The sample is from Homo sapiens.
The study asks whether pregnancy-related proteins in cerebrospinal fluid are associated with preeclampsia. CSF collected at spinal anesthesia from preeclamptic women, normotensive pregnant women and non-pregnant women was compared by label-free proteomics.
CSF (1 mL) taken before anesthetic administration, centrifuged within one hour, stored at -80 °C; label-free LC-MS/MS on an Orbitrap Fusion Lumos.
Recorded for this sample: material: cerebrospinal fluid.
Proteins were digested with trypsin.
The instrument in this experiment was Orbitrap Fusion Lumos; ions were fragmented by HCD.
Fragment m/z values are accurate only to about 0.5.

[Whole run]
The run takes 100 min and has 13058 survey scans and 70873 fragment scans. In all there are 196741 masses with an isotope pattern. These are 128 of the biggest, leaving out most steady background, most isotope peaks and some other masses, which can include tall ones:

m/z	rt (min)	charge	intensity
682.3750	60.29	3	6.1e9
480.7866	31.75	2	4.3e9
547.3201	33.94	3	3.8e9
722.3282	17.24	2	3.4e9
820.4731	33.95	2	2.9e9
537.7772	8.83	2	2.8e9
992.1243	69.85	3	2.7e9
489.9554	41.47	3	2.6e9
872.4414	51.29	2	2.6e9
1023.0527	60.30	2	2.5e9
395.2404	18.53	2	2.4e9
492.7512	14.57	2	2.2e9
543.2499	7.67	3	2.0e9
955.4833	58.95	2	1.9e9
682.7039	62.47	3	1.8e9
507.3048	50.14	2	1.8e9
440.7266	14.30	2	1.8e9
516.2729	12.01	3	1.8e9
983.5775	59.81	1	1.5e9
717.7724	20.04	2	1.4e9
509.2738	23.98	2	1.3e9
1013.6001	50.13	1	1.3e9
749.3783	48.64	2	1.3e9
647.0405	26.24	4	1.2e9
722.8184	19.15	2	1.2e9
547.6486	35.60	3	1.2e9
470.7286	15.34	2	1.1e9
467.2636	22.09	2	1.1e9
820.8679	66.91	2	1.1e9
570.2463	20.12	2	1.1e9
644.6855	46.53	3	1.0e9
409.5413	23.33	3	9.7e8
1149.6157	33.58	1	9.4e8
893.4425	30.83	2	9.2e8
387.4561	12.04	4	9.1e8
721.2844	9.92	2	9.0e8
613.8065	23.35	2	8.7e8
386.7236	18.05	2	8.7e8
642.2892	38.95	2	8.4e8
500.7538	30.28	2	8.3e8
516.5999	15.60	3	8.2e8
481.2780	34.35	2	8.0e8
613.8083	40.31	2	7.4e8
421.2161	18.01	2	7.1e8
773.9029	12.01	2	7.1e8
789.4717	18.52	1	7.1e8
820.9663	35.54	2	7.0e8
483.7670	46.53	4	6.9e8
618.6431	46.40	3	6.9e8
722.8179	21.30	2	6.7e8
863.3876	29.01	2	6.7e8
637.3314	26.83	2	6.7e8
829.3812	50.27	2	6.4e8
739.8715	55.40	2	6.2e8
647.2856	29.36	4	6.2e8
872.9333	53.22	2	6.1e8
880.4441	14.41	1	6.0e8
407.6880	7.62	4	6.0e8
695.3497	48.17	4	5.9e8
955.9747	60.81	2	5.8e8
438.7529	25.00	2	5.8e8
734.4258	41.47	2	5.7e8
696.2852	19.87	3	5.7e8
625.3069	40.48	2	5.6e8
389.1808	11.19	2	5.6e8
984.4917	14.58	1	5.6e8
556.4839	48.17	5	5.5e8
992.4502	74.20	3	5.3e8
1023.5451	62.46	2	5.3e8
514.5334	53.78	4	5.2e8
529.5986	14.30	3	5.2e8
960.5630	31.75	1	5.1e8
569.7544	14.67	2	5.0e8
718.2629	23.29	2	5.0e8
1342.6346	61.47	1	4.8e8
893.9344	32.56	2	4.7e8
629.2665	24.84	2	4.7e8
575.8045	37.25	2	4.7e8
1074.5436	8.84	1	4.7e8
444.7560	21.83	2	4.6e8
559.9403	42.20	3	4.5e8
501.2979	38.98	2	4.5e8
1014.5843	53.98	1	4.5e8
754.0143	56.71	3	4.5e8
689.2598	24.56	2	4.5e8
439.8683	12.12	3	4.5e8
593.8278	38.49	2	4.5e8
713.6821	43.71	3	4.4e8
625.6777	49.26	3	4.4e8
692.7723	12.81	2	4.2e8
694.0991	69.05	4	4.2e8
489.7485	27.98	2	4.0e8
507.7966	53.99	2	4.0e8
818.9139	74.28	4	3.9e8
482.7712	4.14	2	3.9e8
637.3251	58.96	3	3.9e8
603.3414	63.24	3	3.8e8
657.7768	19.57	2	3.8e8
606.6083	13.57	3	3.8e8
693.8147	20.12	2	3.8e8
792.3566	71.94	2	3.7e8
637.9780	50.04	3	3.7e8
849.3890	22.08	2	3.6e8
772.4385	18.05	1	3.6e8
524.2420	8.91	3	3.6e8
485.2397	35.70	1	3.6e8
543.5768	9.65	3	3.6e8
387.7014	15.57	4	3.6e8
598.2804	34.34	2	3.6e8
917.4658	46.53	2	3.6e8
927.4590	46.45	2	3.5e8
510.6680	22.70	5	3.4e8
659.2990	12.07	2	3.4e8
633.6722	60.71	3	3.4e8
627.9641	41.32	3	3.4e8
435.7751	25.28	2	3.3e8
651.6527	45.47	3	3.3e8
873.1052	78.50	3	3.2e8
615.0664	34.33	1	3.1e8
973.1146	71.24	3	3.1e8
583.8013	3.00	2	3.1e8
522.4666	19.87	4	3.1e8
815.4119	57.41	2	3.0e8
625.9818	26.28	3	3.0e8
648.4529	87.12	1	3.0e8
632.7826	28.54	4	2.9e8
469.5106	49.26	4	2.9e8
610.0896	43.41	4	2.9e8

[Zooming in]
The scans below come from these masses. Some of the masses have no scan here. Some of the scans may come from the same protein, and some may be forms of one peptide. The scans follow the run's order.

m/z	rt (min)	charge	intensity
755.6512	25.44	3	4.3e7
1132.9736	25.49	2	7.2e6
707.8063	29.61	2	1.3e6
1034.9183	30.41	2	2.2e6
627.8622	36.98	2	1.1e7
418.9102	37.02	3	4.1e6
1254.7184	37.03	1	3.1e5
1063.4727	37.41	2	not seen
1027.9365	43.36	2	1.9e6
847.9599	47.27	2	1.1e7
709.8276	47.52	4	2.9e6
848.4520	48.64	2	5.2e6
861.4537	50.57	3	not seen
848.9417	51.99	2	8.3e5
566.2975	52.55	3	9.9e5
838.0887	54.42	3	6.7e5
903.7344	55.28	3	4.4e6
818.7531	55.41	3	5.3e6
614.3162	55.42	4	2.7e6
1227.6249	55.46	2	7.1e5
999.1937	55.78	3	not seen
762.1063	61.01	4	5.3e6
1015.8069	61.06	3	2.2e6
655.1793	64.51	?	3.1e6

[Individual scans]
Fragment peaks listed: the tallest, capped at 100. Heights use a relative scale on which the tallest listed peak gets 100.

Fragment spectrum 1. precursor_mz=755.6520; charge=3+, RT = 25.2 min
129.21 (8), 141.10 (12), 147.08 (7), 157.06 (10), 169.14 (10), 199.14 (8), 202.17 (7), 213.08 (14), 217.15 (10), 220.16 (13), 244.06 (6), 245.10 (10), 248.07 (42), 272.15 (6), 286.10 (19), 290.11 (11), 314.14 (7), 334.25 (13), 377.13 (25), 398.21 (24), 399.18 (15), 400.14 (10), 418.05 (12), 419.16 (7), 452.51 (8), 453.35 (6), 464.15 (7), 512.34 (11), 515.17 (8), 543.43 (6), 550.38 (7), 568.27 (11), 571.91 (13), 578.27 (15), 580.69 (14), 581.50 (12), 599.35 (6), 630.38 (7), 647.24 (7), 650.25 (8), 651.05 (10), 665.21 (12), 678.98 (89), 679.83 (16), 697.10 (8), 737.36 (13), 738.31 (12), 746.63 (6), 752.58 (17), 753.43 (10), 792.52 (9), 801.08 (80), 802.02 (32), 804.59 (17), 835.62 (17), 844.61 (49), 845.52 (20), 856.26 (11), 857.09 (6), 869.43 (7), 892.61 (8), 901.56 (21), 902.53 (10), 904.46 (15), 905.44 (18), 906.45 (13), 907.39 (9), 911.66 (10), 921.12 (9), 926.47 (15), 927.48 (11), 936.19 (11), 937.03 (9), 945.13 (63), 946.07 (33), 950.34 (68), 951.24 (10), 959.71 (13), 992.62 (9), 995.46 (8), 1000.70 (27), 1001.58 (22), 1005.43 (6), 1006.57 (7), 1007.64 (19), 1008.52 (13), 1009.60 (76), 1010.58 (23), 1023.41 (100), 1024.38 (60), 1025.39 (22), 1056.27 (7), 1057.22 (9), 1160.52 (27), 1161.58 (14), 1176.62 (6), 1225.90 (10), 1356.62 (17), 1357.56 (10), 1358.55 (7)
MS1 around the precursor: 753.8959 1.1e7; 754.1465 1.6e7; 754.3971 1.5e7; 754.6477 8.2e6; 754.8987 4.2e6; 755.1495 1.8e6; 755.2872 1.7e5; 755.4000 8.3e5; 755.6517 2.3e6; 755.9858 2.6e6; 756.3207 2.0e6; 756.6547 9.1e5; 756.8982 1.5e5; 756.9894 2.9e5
Interpretation: SC(+57.02)ESNSPFPVHPGTAEC(+57.02)C(+57.02)TK (0.99)
Annotated peaks:
y1 147.08
y4 568.27
y7 869.43
y8 926.47
y9 1023.41
y9^2 512.34
y10 1160.52
y10^2 580.69
y12 1356.62
y12^2 678.98
y13^2 752.58
y14^2 801.08
y15^2 844.61
y16^2 901.56
y17^2 945.13
b3 377.13
b4 464.15
b5 578.27
b6 665.21
y9-H2O 1005.43
y10-H2O^2 571.91
b6-H2O 647.24
a2 220.16
b2 or y2 248.07
y18^2 or b18^2 1009.60
y8 13C 927.48
y9 13C 1024.38
y10 13C 1161.58
y12 13C 1357.56

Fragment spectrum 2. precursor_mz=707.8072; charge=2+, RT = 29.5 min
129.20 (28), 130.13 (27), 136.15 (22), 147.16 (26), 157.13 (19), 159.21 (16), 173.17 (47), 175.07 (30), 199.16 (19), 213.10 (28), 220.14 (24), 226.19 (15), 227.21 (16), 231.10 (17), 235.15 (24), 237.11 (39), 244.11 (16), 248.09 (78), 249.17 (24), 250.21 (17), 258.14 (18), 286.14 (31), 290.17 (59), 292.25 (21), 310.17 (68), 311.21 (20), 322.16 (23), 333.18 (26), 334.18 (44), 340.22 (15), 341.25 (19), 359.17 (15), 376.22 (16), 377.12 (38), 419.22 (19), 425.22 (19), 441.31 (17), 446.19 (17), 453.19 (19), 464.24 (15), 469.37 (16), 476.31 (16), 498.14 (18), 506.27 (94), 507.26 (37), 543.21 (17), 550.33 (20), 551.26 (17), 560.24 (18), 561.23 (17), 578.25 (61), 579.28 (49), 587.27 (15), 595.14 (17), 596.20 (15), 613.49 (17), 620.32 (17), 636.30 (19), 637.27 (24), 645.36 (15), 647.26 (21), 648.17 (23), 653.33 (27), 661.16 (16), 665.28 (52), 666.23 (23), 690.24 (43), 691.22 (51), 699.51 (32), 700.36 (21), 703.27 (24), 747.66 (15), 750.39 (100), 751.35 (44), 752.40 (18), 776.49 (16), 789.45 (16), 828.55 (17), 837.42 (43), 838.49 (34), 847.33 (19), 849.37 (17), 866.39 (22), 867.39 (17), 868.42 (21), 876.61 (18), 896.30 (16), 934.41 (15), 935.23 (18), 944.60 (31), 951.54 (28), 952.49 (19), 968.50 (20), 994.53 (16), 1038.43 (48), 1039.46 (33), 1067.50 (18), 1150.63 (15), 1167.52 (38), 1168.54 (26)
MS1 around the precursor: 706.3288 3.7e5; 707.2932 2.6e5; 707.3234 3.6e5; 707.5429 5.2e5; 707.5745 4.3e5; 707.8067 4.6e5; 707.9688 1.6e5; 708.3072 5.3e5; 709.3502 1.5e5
Against scan 1, the neutral mass is about 850.33 Da lighter. Shared peaks include scan 1's b3, b4, b5 and b6. Shifted by that mass, divided by the ion's charge: that scan's y9 to 173.17 (y2 here), y10 to 310.17 (y3 here), y12 to 506.27 (y5 here), y15^2 to 419.22 (y8^2 here), y16^2 to 476.31 (y9^2 here).
Interpretation: SC(+57.02)ESNSPFPVHPG (0.99)
Annotated peaks:
y2 173.17
y3 310.17
y5 506.27
y6 653.33
y7 750.39
y8 837.42
y8^2 419.22
y9 951.54
y9^2 476.31
y10 1038.43
y11 1167.52
b2 248.09
b3 377.12
b4 464.24
b5 578.25
b6 665.28
y9-NH3 934.41
b3-H2O 359.17
b4-H2O 446.19
b5-H2O 560.24
b6-H2O 647.26
b6-NH3 648.17
a2 220.14
y5 13C 507.26
b6 13C 666.23
y7 13C 751.35
y9 13C 952.49
y10 13C 1039.46
y11 13C 1168.54

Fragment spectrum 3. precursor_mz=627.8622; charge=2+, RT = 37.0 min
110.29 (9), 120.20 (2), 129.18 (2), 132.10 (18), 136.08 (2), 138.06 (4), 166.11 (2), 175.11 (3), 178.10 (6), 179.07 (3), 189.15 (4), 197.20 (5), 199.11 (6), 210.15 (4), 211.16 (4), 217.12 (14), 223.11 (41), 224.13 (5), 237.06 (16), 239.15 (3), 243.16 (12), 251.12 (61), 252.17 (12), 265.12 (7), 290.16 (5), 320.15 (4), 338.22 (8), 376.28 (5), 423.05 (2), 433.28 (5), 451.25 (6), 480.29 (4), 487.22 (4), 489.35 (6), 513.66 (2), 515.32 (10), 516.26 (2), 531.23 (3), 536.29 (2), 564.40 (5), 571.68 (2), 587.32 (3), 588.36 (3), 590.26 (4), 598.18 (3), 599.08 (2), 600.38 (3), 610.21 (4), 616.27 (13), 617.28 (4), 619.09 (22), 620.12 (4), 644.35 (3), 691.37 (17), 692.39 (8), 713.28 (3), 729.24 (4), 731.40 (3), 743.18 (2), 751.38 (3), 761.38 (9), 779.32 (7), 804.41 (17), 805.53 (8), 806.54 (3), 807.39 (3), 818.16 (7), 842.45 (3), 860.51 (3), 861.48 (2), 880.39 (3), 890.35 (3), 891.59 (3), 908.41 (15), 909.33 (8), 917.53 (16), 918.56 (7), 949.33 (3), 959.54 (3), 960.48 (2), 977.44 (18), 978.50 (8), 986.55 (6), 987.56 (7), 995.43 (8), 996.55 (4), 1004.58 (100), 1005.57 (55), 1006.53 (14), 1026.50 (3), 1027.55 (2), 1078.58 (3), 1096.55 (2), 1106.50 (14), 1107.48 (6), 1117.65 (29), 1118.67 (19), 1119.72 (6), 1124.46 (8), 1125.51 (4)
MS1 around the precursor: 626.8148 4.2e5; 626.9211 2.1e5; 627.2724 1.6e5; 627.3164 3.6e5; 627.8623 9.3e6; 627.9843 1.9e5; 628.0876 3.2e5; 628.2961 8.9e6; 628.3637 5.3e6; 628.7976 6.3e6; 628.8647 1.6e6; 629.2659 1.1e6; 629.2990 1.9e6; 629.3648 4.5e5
Interpretation: HLSLLTTLSNR (0.99)
Annotated peaks:
y1 175.11
y3 376.28
y4 489.35
y5 590.26
y6 691.37
y7 804.41
y8 917.53
y9 1004.58
y10 1117.65
b2 251.12
b3 338.22
b4 451.25
b5 564.40
y9-H2O 986.55
y9-NH3 987.56
b3-H2O 320.15
b4-H2O 433.28
a2 223.11
precursor-H2O^2 619.09
y6 13C 692.39
y7 13C 805.53
y8 13C 918.56
y9 13C 1005.57
y10 13C 1118.67

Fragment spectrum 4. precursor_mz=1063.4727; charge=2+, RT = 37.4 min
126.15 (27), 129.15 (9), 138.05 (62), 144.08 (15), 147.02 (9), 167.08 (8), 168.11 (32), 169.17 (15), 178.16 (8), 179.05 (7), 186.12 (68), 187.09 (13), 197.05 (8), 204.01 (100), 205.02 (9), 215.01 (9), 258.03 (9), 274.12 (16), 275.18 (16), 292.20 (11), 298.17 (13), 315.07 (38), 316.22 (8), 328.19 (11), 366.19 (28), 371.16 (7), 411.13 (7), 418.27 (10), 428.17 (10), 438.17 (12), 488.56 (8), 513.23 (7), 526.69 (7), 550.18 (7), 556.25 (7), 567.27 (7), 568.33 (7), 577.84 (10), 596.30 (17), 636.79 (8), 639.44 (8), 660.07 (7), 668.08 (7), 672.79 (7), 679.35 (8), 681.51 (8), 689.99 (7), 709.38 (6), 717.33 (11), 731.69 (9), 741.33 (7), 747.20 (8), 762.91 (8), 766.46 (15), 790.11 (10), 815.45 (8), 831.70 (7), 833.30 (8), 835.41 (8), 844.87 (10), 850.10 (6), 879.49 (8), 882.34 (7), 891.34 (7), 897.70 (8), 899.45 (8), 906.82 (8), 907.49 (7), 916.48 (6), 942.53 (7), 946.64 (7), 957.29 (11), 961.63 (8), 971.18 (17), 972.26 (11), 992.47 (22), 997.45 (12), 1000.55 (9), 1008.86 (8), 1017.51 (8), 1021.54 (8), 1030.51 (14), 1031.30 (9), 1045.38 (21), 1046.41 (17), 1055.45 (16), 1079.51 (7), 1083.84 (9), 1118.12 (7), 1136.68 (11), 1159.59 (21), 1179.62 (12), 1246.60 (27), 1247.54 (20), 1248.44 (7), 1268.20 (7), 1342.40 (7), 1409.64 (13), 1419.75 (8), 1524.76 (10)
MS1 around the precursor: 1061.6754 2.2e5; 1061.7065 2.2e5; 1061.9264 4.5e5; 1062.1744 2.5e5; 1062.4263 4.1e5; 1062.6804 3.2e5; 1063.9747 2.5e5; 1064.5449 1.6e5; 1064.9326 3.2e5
Interpretation: GQELCADYSENTFTEYKK (0.99)
Annotated peaks:
y1 147.02
y2 275.18
y3 438.17
y4 567.27
y6 815.45
y7 916.48
y8 1030.51
y9 1159.59
y10 1246.60
y11 1409.64
y12 1524.76
y12^2 762.91
y14^2 850.10
y16^2 971.18
b2 186.12
b3 315.07
b4 428.17
b7 717.33
y4-NH3 550.18
y7-NH3 899.45
b2-H2O 168.11
b3-NH3 298.17
b4-NH3 411.13
b5-H2O 513.23
b10-NH3 1079.51
y10 13C 1247.54

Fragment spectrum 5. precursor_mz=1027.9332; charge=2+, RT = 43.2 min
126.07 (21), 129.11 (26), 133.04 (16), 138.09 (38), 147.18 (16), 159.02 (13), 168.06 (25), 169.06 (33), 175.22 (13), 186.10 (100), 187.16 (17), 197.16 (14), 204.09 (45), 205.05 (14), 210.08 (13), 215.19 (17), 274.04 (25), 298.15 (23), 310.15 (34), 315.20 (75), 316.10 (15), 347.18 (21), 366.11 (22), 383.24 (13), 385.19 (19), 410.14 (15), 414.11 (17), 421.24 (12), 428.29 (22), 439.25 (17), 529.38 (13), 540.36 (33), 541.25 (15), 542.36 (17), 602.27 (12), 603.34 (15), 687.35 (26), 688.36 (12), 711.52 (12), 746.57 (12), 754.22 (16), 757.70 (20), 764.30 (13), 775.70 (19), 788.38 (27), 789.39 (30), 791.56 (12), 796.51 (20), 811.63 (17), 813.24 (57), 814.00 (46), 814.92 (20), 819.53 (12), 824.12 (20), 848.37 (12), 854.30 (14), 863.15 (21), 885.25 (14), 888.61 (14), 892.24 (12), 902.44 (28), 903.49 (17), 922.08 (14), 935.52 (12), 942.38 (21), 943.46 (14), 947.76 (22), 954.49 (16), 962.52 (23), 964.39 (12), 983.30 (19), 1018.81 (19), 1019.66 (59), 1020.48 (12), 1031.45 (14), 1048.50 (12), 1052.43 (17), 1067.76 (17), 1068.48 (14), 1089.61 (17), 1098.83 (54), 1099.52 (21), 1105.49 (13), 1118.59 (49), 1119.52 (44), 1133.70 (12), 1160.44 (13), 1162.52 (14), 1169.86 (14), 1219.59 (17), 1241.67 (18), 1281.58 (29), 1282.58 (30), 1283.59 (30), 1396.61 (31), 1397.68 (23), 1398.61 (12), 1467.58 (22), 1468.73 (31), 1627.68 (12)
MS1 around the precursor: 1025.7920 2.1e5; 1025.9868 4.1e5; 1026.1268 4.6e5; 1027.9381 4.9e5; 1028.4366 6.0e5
Relative to scan 4, this peptide measures about 71.08 Da lighter. Recurring here: that scan's b2, b3, b4 and y1. Shifted by that mass, divided by the ion's charge: that scan's y16^2 to 935.52 (y15^2 here).
Interpretation: GQELC(+57.02)ADYSENTFTEYK (0.99)
Annotated peaks:
y1 147.18
y2 310.15
y3 439.25
y4 540.36
y5 687.35
y6 788.38
y7 902.44
y8 1031.45
y9 1118.59
y10 1281.58
y11 1396.61
y12 1467.58
y13 1627.68
y15^2 935.52
b2 186.10
b3 315.20
b4 428.29
y1-H2O 129.11
y3-H2O 421.24
b2-H2O 168.06
b2-NH3 169.06
b3-NH3 298.15
b4-H2O 410.14
precursor-H2O^2 1018.81
y4 13C 541.25
y5 13C 688.36
y7 13C 903.49
y11 13C 1397.68

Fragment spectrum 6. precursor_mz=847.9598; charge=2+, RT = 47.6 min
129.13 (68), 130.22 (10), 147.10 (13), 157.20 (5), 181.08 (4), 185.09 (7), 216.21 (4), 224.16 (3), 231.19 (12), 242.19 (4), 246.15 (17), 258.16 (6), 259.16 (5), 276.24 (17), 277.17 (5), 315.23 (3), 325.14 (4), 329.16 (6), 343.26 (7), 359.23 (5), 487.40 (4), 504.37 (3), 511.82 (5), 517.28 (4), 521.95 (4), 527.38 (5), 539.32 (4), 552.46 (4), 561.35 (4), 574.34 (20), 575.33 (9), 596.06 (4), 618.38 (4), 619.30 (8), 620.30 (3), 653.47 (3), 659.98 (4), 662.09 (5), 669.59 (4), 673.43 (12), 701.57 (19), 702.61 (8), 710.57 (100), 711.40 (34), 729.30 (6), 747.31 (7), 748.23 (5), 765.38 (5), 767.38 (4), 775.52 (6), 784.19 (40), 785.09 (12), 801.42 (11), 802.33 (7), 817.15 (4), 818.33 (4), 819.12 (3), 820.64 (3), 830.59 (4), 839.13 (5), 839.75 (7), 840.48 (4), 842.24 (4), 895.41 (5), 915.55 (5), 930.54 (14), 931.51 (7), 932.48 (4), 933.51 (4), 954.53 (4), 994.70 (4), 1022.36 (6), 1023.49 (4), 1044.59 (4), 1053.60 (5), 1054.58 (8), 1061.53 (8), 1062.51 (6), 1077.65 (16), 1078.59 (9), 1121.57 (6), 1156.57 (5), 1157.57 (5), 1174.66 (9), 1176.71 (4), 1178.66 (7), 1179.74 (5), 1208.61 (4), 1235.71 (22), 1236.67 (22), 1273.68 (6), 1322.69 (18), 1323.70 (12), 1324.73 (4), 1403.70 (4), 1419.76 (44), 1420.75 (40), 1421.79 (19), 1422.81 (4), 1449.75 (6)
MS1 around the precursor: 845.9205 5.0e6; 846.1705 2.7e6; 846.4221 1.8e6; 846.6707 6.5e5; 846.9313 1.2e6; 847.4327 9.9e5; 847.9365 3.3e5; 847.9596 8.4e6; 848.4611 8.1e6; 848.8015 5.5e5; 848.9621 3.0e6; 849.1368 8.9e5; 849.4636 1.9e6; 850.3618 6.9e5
Interpretation: KFPSGTFEQVSQLVK (0.99)
Annotated peaks:
y1 147.10
y2 246.15
y3 359.23
y4 487.40
y5 574.34
y6 673.43
y7 801.42
y8 930.54
y9 1077.65
y9^2 539.32
y10 1178.66
y11 1235.71
y12 1322.69
y13 1419.76
y13^2 710.57
y14^2 784.19
b2 276.24
b5 517.28
b7 765.38
b10 1121.57
b11 1208.61
b13 1449.75
y1-H2O 129.13
y13-H2O^2 701.57
b2-H2O 258.16
b7-H2O 747.31
y5 13C 575.33
y7 13C 802.33
y8 13C 931.51
y9 13C 1078.59
y10 13C 1179.74
y12 13C 1323.70
y13 13C 1420.75

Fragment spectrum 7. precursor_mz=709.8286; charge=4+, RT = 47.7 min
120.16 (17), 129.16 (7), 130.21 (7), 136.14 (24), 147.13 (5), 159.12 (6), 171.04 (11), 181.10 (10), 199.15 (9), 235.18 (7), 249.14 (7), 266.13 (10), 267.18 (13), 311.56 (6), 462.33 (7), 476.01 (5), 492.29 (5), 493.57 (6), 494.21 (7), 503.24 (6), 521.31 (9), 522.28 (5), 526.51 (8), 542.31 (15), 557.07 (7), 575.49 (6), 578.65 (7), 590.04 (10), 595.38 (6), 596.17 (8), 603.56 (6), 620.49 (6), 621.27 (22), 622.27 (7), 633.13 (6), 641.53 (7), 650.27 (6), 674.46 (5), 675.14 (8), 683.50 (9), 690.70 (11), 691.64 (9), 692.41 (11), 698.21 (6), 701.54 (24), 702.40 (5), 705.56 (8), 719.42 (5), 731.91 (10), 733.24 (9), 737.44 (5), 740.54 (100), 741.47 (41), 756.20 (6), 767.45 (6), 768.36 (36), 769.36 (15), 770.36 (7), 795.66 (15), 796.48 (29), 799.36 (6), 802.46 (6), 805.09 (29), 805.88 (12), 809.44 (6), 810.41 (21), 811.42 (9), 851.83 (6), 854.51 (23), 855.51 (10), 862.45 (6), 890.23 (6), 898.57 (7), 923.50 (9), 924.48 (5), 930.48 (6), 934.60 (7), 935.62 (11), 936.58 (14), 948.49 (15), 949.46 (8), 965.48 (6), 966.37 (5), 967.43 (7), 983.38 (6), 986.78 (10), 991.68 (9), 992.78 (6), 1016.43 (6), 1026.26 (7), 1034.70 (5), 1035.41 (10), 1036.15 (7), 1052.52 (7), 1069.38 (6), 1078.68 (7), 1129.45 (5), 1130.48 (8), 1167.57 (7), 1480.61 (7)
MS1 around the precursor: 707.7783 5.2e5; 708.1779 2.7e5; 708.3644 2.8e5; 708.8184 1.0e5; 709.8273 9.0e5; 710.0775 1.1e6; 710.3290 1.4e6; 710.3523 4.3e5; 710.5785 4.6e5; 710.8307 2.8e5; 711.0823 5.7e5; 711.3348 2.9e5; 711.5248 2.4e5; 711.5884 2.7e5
Interpretation: HQ(+0.98)PQEFPTYVEPTNDEIC(+57.02)EAFRK (0.70); or HQPQ(+0.98)EFPTYVEPTNDEIC(+57.02)EAFRK (0.25)
Positional isomers that this scan does not fully resolve.
Annotated peaks, taking the likeliest candidate:
y1 147.13
y4 521.31
y5 650.27
y6 810.41
y7 923.50
y8 1052.52
y9 1167.57
y12^2 740.54
y13^2 805.09
y14^2 854.51
y16^2 986.78
y17^3 690.70
b2 267.18
b4 492.29
b5 621.27
b6 768.36
b9 1129.45
y1-H2O 129.16
b2-H2O 249.14
b8-H2O or b16-H2O^2 948.49
y17^2 or y8-NH3 1035.41
precursor-H2O^4 705.56
Imm-F 120.16
Imm-Y 136.14
b5 13C 622.27
b6 13C 769.36
y6 13C 811.42
y7 13C 924.48

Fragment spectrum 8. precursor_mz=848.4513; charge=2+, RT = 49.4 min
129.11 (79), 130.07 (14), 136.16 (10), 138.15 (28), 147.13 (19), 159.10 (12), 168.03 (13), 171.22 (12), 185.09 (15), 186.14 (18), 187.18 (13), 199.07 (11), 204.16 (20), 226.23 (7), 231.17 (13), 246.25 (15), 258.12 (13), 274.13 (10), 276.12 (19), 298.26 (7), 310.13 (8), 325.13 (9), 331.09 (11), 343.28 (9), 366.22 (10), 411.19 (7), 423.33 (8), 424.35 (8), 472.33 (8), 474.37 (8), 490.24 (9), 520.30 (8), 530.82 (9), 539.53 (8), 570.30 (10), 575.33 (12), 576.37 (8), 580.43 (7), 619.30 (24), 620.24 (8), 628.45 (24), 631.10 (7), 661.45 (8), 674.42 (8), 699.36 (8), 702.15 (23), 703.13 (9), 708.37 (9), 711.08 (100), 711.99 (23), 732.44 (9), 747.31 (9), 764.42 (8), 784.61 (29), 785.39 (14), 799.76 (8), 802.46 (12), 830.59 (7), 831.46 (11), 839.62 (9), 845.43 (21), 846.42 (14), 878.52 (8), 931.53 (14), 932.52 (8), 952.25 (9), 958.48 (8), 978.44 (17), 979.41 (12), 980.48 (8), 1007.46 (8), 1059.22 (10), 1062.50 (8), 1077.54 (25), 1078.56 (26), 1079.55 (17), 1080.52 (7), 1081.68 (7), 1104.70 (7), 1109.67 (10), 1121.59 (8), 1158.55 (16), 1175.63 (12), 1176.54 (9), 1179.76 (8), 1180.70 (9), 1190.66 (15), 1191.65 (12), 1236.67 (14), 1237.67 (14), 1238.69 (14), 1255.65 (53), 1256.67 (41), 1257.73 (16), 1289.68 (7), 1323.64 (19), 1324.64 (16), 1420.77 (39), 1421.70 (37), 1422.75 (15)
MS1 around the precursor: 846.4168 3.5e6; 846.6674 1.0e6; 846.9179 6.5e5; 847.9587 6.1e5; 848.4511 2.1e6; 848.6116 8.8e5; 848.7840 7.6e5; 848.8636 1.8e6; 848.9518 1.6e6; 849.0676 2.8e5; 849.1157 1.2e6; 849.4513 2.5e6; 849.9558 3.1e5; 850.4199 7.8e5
Compared with scan 6, the neutral mass is about 0.98 Da heavier. Recurring here: that scan's b2, b10, y1, y2 and y14^2.
Interpretation: KFPSGTFEQVSQ(+0.98)LVK (0.90)
Annotated peaks:
y1 147.13
y2 246.25
y5 575.33
y6 674.42
y7 802.46
y8 931.53
y9 1078.56
y10 1179.76
y11 1236.67
y12 1323.64
y13 1420.77
y13^2 711.08
y14^2 784.61
b2 276.12
b10 1121.59
y1-H2O 129.11
b2-H2O 258.12
b7-H2O 747.31
b11-H2O 1190.66
precursor-H2O^2 839.62
y8 13C 932.52
y9 13C 1079.55
b11-H2O 13C 1191.65
y11 13C 1237.67
y12 13C 1324.64
y13 13C 1421.70

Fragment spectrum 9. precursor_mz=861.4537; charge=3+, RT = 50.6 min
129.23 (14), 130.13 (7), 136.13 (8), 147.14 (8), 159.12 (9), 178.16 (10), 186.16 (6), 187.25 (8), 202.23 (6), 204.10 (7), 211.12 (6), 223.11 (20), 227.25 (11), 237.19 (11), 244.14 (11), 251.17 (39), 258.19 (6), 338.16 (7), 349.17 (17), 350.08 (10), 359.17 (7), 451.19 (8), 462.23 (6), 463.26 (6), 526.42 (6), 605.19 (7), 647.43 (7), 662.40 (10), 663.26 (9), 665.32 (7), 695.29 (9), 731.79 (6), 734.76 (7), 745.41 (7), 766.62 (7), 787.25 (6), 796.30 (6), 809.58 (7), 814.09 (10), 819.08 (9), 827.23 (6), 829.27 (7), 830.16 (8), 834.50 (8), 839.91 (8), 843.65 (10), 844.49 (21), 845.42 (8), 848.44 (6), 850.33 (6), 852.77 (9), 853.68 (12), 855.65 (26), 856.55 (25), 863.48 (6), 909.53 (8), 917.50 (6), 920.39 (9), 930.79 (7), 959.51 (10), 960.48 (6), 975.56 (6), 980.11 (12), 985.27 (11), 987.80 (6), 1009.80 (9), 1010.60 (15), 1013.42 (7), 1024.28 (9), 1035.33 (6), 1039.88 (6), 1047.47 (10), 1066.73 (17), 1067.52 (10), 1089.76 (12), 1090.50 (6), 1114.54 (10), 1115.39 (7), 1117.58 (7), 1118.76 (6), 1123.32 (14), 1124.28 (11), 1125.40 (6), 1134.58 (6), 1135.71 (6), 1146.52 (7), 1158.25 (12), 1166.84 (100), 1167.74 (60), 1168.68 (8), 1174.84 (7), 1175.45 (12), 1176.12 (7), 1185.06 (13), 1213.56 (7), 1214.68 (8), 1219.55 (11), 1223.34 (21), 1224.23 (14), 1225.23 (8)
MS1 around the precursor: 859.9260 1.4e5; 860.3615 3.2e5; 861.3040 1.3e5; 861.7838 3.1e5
Relative to scan 3, the neutral mass is about 1327.63 Da heavier. Shared peaks include that scan's b2, b3 and b4.
Interpretation: HLSLLTTLSNRVCSQYAAYGEKK (0.99)
Annotated peaks:
y1 147.14
y6 695.29
y15^2 852.77
y17^2 959.51
y19^2 1066.73
y20^2 1123.32
y21^2 1166.84
y22^2 1223.34
b2 251.17
b3 338.16
b4 451.19
b18^2 980.11
y2-NH3 258.19
b6-H2O 647.43
a2 223.11
precursor-H2O^3 855.65
Imm-Y 136.13

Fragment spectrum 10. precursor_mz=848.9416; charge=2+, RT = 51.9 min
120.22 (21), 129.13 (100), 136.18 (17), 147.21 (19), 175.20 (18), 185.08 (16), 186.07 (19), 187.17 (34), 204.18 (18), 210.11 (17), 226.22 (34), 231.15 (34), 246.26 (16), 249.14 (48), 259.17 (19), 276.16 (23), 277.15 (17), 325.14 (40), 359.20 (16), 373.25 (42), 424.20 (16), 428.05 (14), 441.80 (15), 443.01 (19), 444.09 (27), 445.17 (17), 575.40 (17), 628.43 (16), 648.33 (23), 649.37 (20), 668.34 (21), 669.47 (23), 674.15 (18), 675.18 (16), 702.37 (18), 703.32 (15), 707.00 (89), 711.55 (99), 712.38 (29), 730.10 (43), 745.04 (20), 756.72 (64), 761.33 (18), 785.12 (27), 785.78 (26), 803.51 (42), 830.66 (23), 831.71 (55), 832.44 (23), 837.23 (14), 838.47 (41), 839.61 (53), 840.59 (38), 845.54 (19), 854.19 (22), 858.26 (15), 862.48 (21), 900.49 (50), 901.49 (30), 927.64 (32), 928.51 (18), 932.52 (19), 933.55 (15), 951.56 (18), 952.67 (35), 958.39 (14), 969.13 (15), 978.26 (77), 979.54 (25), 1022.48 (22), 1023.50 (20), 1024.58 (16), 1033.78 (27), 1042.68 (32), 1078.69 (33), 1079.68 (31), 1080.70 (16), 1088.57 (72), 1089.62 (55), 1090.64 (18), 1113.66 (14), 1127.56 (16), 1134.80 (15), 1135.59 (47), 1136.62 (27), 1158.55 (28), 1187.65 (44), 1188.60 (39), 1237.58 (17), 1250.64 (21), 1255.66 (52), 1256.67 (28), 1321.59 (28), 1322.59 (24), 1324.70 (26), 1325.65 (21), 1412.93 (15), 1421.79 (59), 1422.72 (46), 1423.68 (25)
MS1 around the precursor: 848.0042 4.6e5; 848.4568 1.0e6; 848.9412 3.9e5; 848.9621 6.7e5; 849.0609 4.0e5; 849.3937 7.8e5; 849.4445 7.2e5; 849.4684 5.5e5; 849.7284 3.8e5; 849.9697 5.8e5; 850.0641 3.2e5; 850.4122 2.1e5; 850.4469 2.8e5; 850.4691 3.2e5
Compared with scan 8, the neutral mass is about 0.98 Da heavier. Shared peaks include that scan's b2, y1, y2, y5 and y13^2.
Interpretation: KFPSGTFEQ(+0.98)VSQ(+0.98)LVK (0.98)
Annotated peaks:
y1 147.21
y2 246.26
y3 359.20
y5 575.40
y7 803.51
y8 932.52
y11 1237.58
y12 1324.70
y13 1421.79
y13^2 711.55
y14^2 785.12
b2 276.16
b3 373.25
y1-H2O 129.13
b2-NH3 259.17
b12-NH3 1321.59
precursor-H2O^2 839.61
Imm-F 120.22
b12-NH3 13C 1322.59
y12 13C 1325.65
y13 13C 1422.72

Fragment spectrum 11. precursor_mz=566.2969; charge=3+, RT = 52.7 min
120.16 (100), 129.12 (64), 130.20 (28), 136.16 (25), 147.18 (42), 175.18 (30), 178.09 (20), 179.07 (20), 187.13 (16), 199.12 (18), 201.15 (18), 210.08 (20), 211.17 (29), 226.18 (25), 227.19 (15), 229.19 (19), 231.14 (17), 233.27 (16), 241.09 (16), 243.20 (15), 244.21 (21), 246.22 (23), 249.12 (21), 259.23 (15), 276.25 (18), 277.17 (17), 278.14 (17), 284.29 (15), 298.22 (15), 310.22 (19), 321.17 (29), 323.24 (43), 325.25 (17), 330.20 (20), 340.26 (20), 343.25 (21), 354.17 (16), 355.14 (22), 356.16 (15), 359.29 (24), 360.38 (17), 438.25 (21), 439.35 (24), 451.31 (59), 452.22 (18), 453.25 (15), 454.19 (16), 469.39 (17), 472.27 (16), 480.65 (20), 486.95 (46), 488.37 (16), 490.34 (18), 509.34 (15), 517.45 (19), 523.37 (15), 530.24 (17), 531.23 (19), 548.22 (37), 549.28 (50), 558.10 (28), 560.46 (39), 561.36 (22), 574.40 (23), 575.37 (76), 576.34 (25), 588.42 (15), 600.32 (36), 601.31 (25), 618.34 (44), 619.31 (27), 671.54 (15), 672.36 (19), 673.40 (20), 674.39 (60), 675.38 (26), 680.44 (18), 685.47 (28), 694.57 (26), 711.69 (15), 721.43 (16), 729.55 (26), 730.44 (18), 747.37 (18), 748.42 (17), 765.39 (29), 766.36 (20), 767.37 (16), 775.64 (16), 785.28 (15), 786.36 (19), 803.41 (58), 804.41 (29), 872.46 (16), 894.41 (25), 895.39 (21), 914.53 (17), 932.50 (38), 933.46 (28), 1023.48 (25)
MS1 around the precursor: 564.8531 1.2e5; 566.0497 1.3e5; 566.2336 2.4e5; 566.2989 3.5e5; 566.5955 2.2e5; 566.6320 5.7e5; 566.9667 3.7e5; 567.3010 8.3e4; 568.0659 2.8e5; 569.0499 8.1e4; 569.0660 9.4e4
The same neutral mass as scan 10, in a different charge state. Recurring here: scan 10's b2, y1, y2, y3, y5, y7 and y8.
Interpretation: KFPSGTFEQ(+0.98)VSQ(+0.98)LVK (0.99)
Annotated peaks:
y1 147.18
y2 246.22
y3 359.29
y4 488.37
y5 575.37
y6 674.39
y7 803.41
y8 932.50
b2 276.25
b3^2 187.13
b6 618.34
b7 765.39
b8 894.41
b9 1023.48
y1-H2O 129.12
y2-NH3 229.19
b6-H2O 600.32
b5^2 or b2-NH3 259.23
precursor-H2O^3 560.46
Imm-F 120.16
y5 13C 576.34
y6 13C 675.38
y7 13C 804.41
y8 13C 933.46

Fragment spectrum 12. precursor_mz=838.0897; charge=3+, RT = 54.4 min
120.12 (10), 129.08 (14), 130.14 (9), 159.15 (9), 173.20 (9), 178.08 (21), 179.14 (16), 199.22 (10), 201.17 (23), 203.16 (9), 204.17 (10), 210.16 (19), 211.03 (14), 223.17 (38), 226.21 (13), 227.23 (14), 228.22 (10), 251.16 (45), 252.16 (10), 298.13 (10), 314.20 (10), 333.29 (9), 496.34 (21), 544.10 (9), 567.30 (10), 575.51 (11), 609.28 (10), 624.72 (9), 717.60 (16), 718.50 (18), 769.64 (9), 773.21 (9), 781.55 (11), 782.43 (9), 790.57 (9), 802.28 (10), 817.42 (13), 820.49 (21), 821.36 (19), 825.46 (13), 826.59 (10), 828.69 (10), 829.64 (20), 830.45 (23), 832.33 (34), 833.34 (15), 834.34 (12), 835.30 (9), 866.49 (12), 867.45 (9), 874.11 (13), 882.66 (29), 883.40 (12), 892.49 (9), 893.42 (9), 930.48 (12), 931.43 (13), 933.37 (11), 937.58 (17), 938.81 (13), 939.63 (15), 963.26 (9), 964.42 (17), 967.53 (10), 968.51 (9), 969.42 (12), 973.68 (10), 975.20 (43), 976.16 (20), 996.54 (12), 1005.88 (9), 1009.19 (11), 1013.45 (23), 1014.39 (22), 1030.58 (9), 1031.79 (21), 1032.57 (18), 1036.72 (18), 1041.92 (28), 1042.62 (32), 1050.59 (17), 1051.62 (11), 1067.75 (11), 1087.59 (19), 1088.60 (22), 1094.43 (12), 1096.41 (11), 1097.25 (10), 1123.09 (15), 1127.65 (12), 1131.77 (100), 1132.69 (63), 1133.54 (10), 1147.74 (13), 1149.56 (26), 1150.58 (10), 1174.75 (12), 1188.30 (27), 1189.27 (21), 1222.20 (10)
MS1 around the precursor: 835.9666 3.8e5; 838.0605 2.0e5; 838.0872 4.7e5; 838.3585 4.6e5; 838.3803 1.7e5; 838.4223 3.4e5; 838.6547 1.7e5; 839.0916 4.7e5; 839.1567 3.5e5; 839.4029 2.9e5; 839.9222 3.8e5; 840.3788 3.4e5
Compared with scan 9, this peptide measures about 70.09 Da lighter. Shared peaks include scan 9's b2. Shifted by that mass, divided by the ion's charge: that scan's y15^2 to 817.42 (y14^2 here), y19^2 to 1031.79 (y18^2 here), y21^2 to 1131.77 (y20^2 here), y22^2 to 1188.30 (y21^2 here).
Interpretation: HLSLLTTLSNRVC(+57.02)SQ(+0.98)YAAYGEK (0.65); or HLSLLTTLSN(+0.98)RVC(+57.02)SQYAAYGEK (0.05)
Positional isomers that this scan does not fully resolve.
Annotated peaks, taking the likeliest candidate:
y4 496.34
y5 567.30
y8 930.48
y14^2 817.42
y15^2 874.11
y17^2 975.20
y18^2 1031.79
y20^2 1131.77
y21^2 1188.30
b2 251.16
b4^2 226.21
b17^2 973.68
b18^2 1009.19
a2 223.17
y3 or b6^2 333.29
precursor-H2O^3 832.33

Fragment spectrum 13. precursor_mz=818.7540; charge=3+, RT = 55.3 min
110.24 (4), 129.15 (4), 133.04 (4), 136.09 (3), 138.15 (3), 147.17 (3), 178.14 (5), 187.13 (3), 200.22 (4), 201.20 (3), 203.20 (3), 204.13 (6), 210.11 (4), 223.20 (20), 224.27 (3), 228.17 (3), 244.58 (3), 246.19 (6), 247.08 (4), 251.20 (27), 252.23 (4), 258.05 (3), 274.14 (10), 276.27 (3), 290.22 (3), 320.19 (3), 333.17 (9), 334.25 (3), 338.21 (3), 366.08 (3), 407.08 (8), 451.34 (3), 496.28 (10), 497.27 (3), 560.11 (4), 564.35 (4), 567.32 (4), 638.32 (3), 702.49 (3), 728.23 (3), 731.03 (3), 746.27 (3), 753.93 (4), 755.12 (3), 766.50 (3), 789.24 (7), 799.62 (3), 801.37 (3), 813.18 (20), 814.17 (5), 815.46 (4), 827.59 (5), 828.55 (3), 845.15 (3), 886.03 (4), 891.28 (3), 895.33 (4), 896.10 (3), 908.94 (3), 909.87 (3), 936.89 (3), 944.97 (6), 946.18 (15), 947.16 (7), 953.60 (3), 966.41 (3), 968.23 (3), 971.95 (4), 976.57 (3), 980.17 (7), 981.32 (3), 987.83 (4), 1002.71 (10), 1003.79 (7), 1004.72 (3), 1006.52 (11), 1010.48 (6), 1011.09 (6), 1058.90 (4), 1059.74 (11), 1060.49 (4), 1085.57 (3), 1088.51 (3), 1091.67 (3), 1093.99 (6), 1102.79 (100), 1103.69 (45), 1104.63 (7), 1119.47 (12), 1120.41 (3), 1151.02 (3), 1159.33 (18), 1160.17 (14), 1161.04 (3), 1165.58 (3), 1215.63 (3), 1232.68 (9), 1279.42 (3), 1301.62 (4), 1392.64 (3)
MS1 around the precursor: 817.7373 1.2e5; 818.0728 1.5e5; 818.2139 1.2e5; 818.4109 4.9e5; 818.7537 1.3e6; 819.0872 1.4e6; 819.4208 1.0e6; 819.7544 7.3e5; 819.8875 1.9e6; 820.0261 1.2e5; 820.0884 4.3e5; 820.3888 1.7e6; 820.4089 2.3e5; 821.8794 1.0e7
Relative to scan 9, this peptide measures about 128.10 Da lighter. Shared peaks include that scan's b2, b3, b4, b18^2 and y1. Shifted by that mass, divided by the ion's charge: that scan's y6 to 567.32 (y5 here), y19^2 to 1002.71 (y18^2 here), y21^2 to 1102.79 (y20^2 here), y22^2 to 1159.33 (y21^2 here).
Interpretation: HLSLLTTLSNRVCSQYAAYGEK (0.99)
Annotated peaks:
y1 147.17
y2 276.27
y3 333.17
y4 496.28
y5 567.32
y6 638.32
y7 801.37
y10 1119.47
y17^2 946.18
y18^2 1002.71
y20^2 1102.79
y21^2 1159.33
b2 251.20
b3 338.21
b4 451.34
b5 564.35
b7 766.50
b15^2 827.59
b18^2 980.17
a2 223.20
precursor-H2O^3 813.18
Imm-Y 136.09
y4 13C 497.27
y10 13C 1120.41

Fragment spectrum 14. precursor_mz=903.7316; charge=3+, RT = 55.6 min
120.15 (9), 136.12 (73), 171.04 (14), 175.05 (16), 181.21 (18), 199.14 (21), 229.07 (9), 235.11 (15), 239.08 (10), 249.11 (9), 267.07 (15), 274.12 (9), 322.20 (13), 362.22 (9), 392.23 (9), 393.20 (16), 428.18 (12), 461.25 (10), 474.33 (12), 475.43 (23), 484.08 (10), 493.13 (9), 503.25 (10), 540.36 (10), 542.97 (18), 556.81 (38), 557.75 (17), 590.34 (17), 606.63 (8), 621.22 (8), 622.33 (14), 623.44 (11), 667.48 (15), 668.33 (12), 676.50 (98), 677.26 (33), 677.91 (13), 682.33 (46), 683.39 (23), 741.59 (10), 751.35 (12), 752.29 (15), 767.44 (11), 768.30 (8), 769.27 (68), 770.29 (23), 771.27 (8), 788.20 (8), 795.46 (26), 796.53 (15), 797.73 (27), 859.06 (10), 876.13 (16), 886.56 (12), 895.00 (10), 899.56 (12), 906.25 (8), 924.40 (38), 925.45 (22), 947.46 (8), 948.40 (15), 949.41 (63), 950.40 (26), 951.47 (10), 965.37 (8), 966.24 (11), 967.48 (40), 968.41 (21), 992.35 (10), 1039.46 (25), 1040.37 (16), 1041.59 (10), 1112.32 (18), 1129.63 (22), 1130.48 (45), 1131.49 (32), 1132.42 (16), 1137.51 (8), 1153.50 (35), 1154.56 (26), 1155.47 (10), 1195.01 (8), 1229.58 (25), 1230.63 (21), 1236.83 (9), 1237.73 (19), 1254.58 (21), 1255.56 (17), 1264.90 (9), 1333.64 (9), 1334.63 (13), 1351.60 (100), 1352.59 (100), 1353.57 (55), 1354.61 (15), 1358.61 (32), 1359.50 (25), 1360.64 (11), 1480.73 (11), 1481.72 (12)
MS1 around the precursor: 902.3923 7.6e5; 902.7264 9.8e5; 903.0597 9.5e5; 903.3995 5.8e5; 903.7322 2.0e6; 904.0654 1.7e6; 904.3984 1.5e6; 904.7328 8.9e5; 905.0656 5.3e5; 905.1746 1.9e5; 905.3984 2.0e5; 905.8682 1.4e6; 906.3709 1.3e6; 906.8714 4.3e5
Interpretation: HQ(+0.98)PQ(+0.98)EFPTYVEPTNDEIC(+57.02)EAFR (0.98)
Annotated peaks:
y1 175.05
y2 322.20
y3 393.20
y5 682.33
y6 795.46
y7 924.40
y8 1039.46
y9 1153.50
y10 1254.58
y11 1351.60
y11^2 676.50
y12 1480.73
b2 267.07
b4 493.13
b5 622.33
b6 769.27
b8 967.48
b9 1130.48
b10 1229.58
b11 1358.61
b2-H2O 249.11
b6-H2O 751.35
b6-NH3 752.29
a2 239.08
Imm-F 120.15
Imm-Y 136.12
y5 13C 683.39
b6 13C 770.29
y6 13C 796.53
y7 13C 925.45
b8 13C 968.41
y8 13C 1040.37
b9 13C 1131.49
y9 13C 1154.56
b10 13C 1230.63
y10 13C 1255.56
y11 13C 1352.59
b11 13C 1359.50
y12 13C 1481.72

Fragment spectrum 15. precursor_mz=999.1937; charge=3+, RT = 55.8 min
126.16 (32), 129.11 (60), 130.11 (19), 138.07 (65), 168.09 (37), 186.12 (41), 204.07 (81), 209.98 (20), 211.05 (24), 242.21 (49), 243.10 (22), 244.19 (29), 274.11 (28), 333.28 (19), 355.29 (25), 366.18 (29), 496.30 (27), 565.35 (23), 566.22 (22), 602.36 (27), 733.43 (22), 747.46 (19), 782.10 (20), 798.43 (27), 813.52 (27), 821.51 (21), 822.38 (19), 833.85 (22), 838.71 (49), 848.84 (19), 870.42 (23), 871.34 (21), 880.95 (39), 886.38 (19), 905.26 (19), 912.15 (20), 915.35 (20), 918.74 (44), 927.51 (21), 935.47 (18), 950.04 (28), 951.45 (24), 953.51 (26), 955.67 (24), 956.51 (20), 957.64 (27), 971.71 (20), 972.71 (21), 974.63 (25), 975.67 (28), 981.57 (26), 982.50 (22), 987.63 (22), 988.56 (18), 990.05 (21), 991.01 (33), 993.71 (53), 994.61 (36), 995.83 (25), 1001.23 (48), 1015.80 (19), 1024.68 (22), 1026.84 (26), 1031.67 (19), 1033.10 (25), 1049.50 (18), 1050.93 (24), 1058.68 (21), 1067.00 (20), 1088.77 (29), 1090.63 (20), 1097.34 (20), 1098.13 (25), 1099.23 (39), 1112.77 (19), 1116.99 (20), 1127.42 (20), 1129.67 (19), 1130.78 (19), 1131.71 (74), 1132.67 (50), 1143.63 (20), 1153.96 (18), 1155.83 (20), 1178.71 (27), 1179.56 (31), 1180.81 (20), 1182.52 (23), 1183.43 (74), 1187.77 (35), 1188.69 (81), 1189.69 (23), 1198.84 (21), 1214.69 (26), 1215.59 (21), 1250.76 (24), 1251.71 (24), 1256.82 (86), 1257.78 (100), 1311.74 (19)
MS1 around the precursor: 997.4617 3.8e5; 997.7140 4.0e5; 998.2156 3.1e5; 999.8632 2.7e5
Interpretation: LQLKHLSLLTTLSN(+0.98)RVC(+57.02)SQ(+0.98)YAAYGEK (0.45); or LQLKHLSLLTTLSN(+0.98)RVC(+57.02)SQYAAYGEK picked at isotope +1 (0.35); or LQLKHLSLLTTLSNRVC(+57.02)SQ(+0.98)YAAYGEK picked at isotope +1 (0.05)
Deamidation and a 13C precursor both add about 1 Da.
Annotated peaks, taking the likeliest candidate:
y3 333.28
y4 496.30
y17^2 975.67
y19^2 1088.77
y21^2 1188.69
y22^3 838.71
b3 355.29
b6 733.43
b17^2 990.05
b19^2 1098.13
b20^2 1179.56
b22^2 1250.76
y1-H2O 129.11
b5-H2O 602.36
b10-H2O 1129.67
b10-NH3 1130.78
b2 or b4^2 242.21

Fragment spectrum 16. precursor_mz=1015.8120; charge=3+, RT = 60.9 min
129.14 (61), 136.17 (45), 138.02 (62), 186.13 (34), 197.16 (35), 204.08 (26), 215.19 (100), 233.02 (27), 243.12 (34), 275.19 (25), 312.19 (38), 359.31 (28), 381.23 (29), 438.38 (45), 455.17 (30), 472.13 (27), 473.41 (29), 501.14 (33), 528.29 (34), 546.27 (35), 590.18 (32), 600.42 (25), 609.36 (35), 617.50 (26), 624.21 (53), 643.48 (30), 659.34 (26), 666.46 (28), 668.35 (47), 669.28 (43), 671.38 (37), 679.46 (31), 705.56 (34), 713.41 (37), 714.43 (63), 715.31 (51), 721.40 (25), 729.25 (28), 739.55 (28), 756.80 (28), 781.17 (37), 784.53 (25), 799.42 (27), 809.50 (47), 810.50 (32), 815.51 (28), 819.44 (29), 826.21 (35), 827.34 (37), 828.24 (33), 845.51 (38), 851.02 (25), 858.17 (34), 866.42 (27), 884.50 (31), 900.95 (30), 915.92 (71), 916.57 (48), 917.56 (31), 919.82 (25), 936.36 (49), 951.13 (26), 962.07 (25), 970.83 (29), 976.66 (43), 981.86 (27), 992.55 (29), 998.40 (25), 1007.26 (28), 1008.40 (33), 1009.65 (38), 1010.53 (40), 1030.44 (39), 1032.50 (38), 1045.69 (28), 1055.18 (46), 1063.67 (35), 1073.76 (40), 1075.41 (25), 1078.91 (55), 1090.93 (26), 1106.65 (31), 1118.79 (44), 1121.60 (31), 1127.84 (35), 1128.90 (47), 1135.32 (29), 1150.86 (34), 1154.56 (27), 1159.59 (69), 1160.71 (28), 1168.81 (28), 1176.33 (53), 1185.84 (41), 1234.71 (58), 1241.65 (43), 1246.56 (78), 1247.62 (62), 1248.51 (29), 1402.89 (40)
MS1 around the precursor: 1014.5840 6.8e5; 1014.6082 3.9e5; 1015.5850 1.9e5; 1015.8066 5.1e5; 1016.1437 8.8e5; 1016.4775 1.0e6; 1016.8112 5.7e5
Against scan 4, the neutral mass is about 919.48 Da heavier. The peaks in common include that scan's y2, y3, y6, y7, y8, y9, y10 and y16^2. Moved by the same mass: scan 4's b3 to 1234.71 (b11 here).
Interpretation: ELSSFIDKGQELCADYSENTFTEYKK (0.90)
Annotated peaks:
y2 275.19
y3 438.38
y5 668.35
y6 815.51
y7 916.57
y8 1030.44
y9 1159.59
y10 1246.56
y16^2 970.83
y18^2 1063.67
y19^2 1127.84
y21^2 1241.65
b2 243.12
b11 1234.71
b18^2 1008.40
y1-H2O 129.14
y16-H2O^2 962.07
b6-H2O 659.34
a2 215.19
Imm-Y 136.17
y7 13C 917.56
y9 13C 1160.71
y10 13C 1247.62

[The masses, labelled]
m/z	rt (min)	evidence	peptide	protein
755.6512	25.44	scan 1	SC(+57.02)ESNSPFPVHPGTAEC(+57.02)C(+57.02)TK	GC
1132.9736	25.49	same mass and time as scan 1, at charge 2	SC(+57.02)ESNSPFPVHPGTAEC(+57.02)C(+57.02)TK	GC
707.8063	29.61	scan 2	SC(+57.02)ESNSPFPVHPG	GC
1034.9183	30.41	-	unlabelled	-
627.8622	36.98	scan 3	HLSLLTTLSNR	GC
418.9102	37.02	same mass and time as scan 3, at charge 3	HLSLLTTLSNR	GC
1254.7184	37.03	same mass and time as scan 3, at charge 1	HLSLLTTLSNR	GC
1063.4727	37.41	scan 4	GQELCADYSENTFTEYKK	GC
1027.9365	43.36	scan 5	GQELC(+57.02)ADYSENTFTEYK	GC
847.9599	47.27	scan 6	KFPSGTFEQVSQLVK	GC
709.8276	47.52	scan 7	HQ(+0.98)PQEFPTYVEPTNDEIC(+57.02)EAFRK (site uncertain)	GC
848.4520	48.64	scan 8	KFPSGTFEQVSQ(+0.98)LVK	GC
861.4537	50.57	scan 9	HLSLLTTLSNRVCSQYAAYGEKK	GC
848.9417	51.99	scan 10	KFPSGTFEQ(+0.98)VSQ(+0.98)LVK	GC
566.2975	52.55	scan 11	KFPSGTFEQ(+0.98)VSQ(+0.98)LVK	GC
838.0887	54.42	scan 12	HLSLLTTLSNRVC(+57.02)SQ(+0.98)YAAYGEK (uncertain)	GC, if the peptide is right
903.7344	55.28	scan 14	HQ(+0.98)PQ(+0.98)EFPTYVEPTNDEIC(+57.02)EAFR	GC
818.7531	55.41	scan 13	HLSLLTTLSNRVCSQYAAYGEK	GC
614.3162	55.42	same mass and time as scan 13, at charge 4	HLSLLTTLSNRVCSQYAAYGEK	GC
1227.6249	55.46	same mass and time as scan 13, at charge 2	HLSLLTTLSNRVCSQYAAYGEK	GC
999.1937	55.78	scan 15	LQLKHLSLLTTLSN(+0.98)RVC(+57.02)SQ(+0.98)YAAYGEK (uncertain)	GC
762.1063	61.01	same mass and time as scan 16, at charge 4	ELSSFIDKGQELCADYSENTFTEYKK	GC
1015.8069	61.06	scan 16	ELSSFIDKGQELCADYSENTFTEYKK	GC
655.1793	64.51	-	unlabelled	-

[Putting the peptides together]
- Scans 1, 2, 3, 4, 5, 6, 7, 8, 9, 10, 11, 13, 14, 15 and 16: 12 peptides of Vitamin D-binding protein (GC, P02774). These scans cover residues 51-65, 95-114, 128-150, 204-230 and 395-420 of its 474 residues. Scan 12 may belong here too.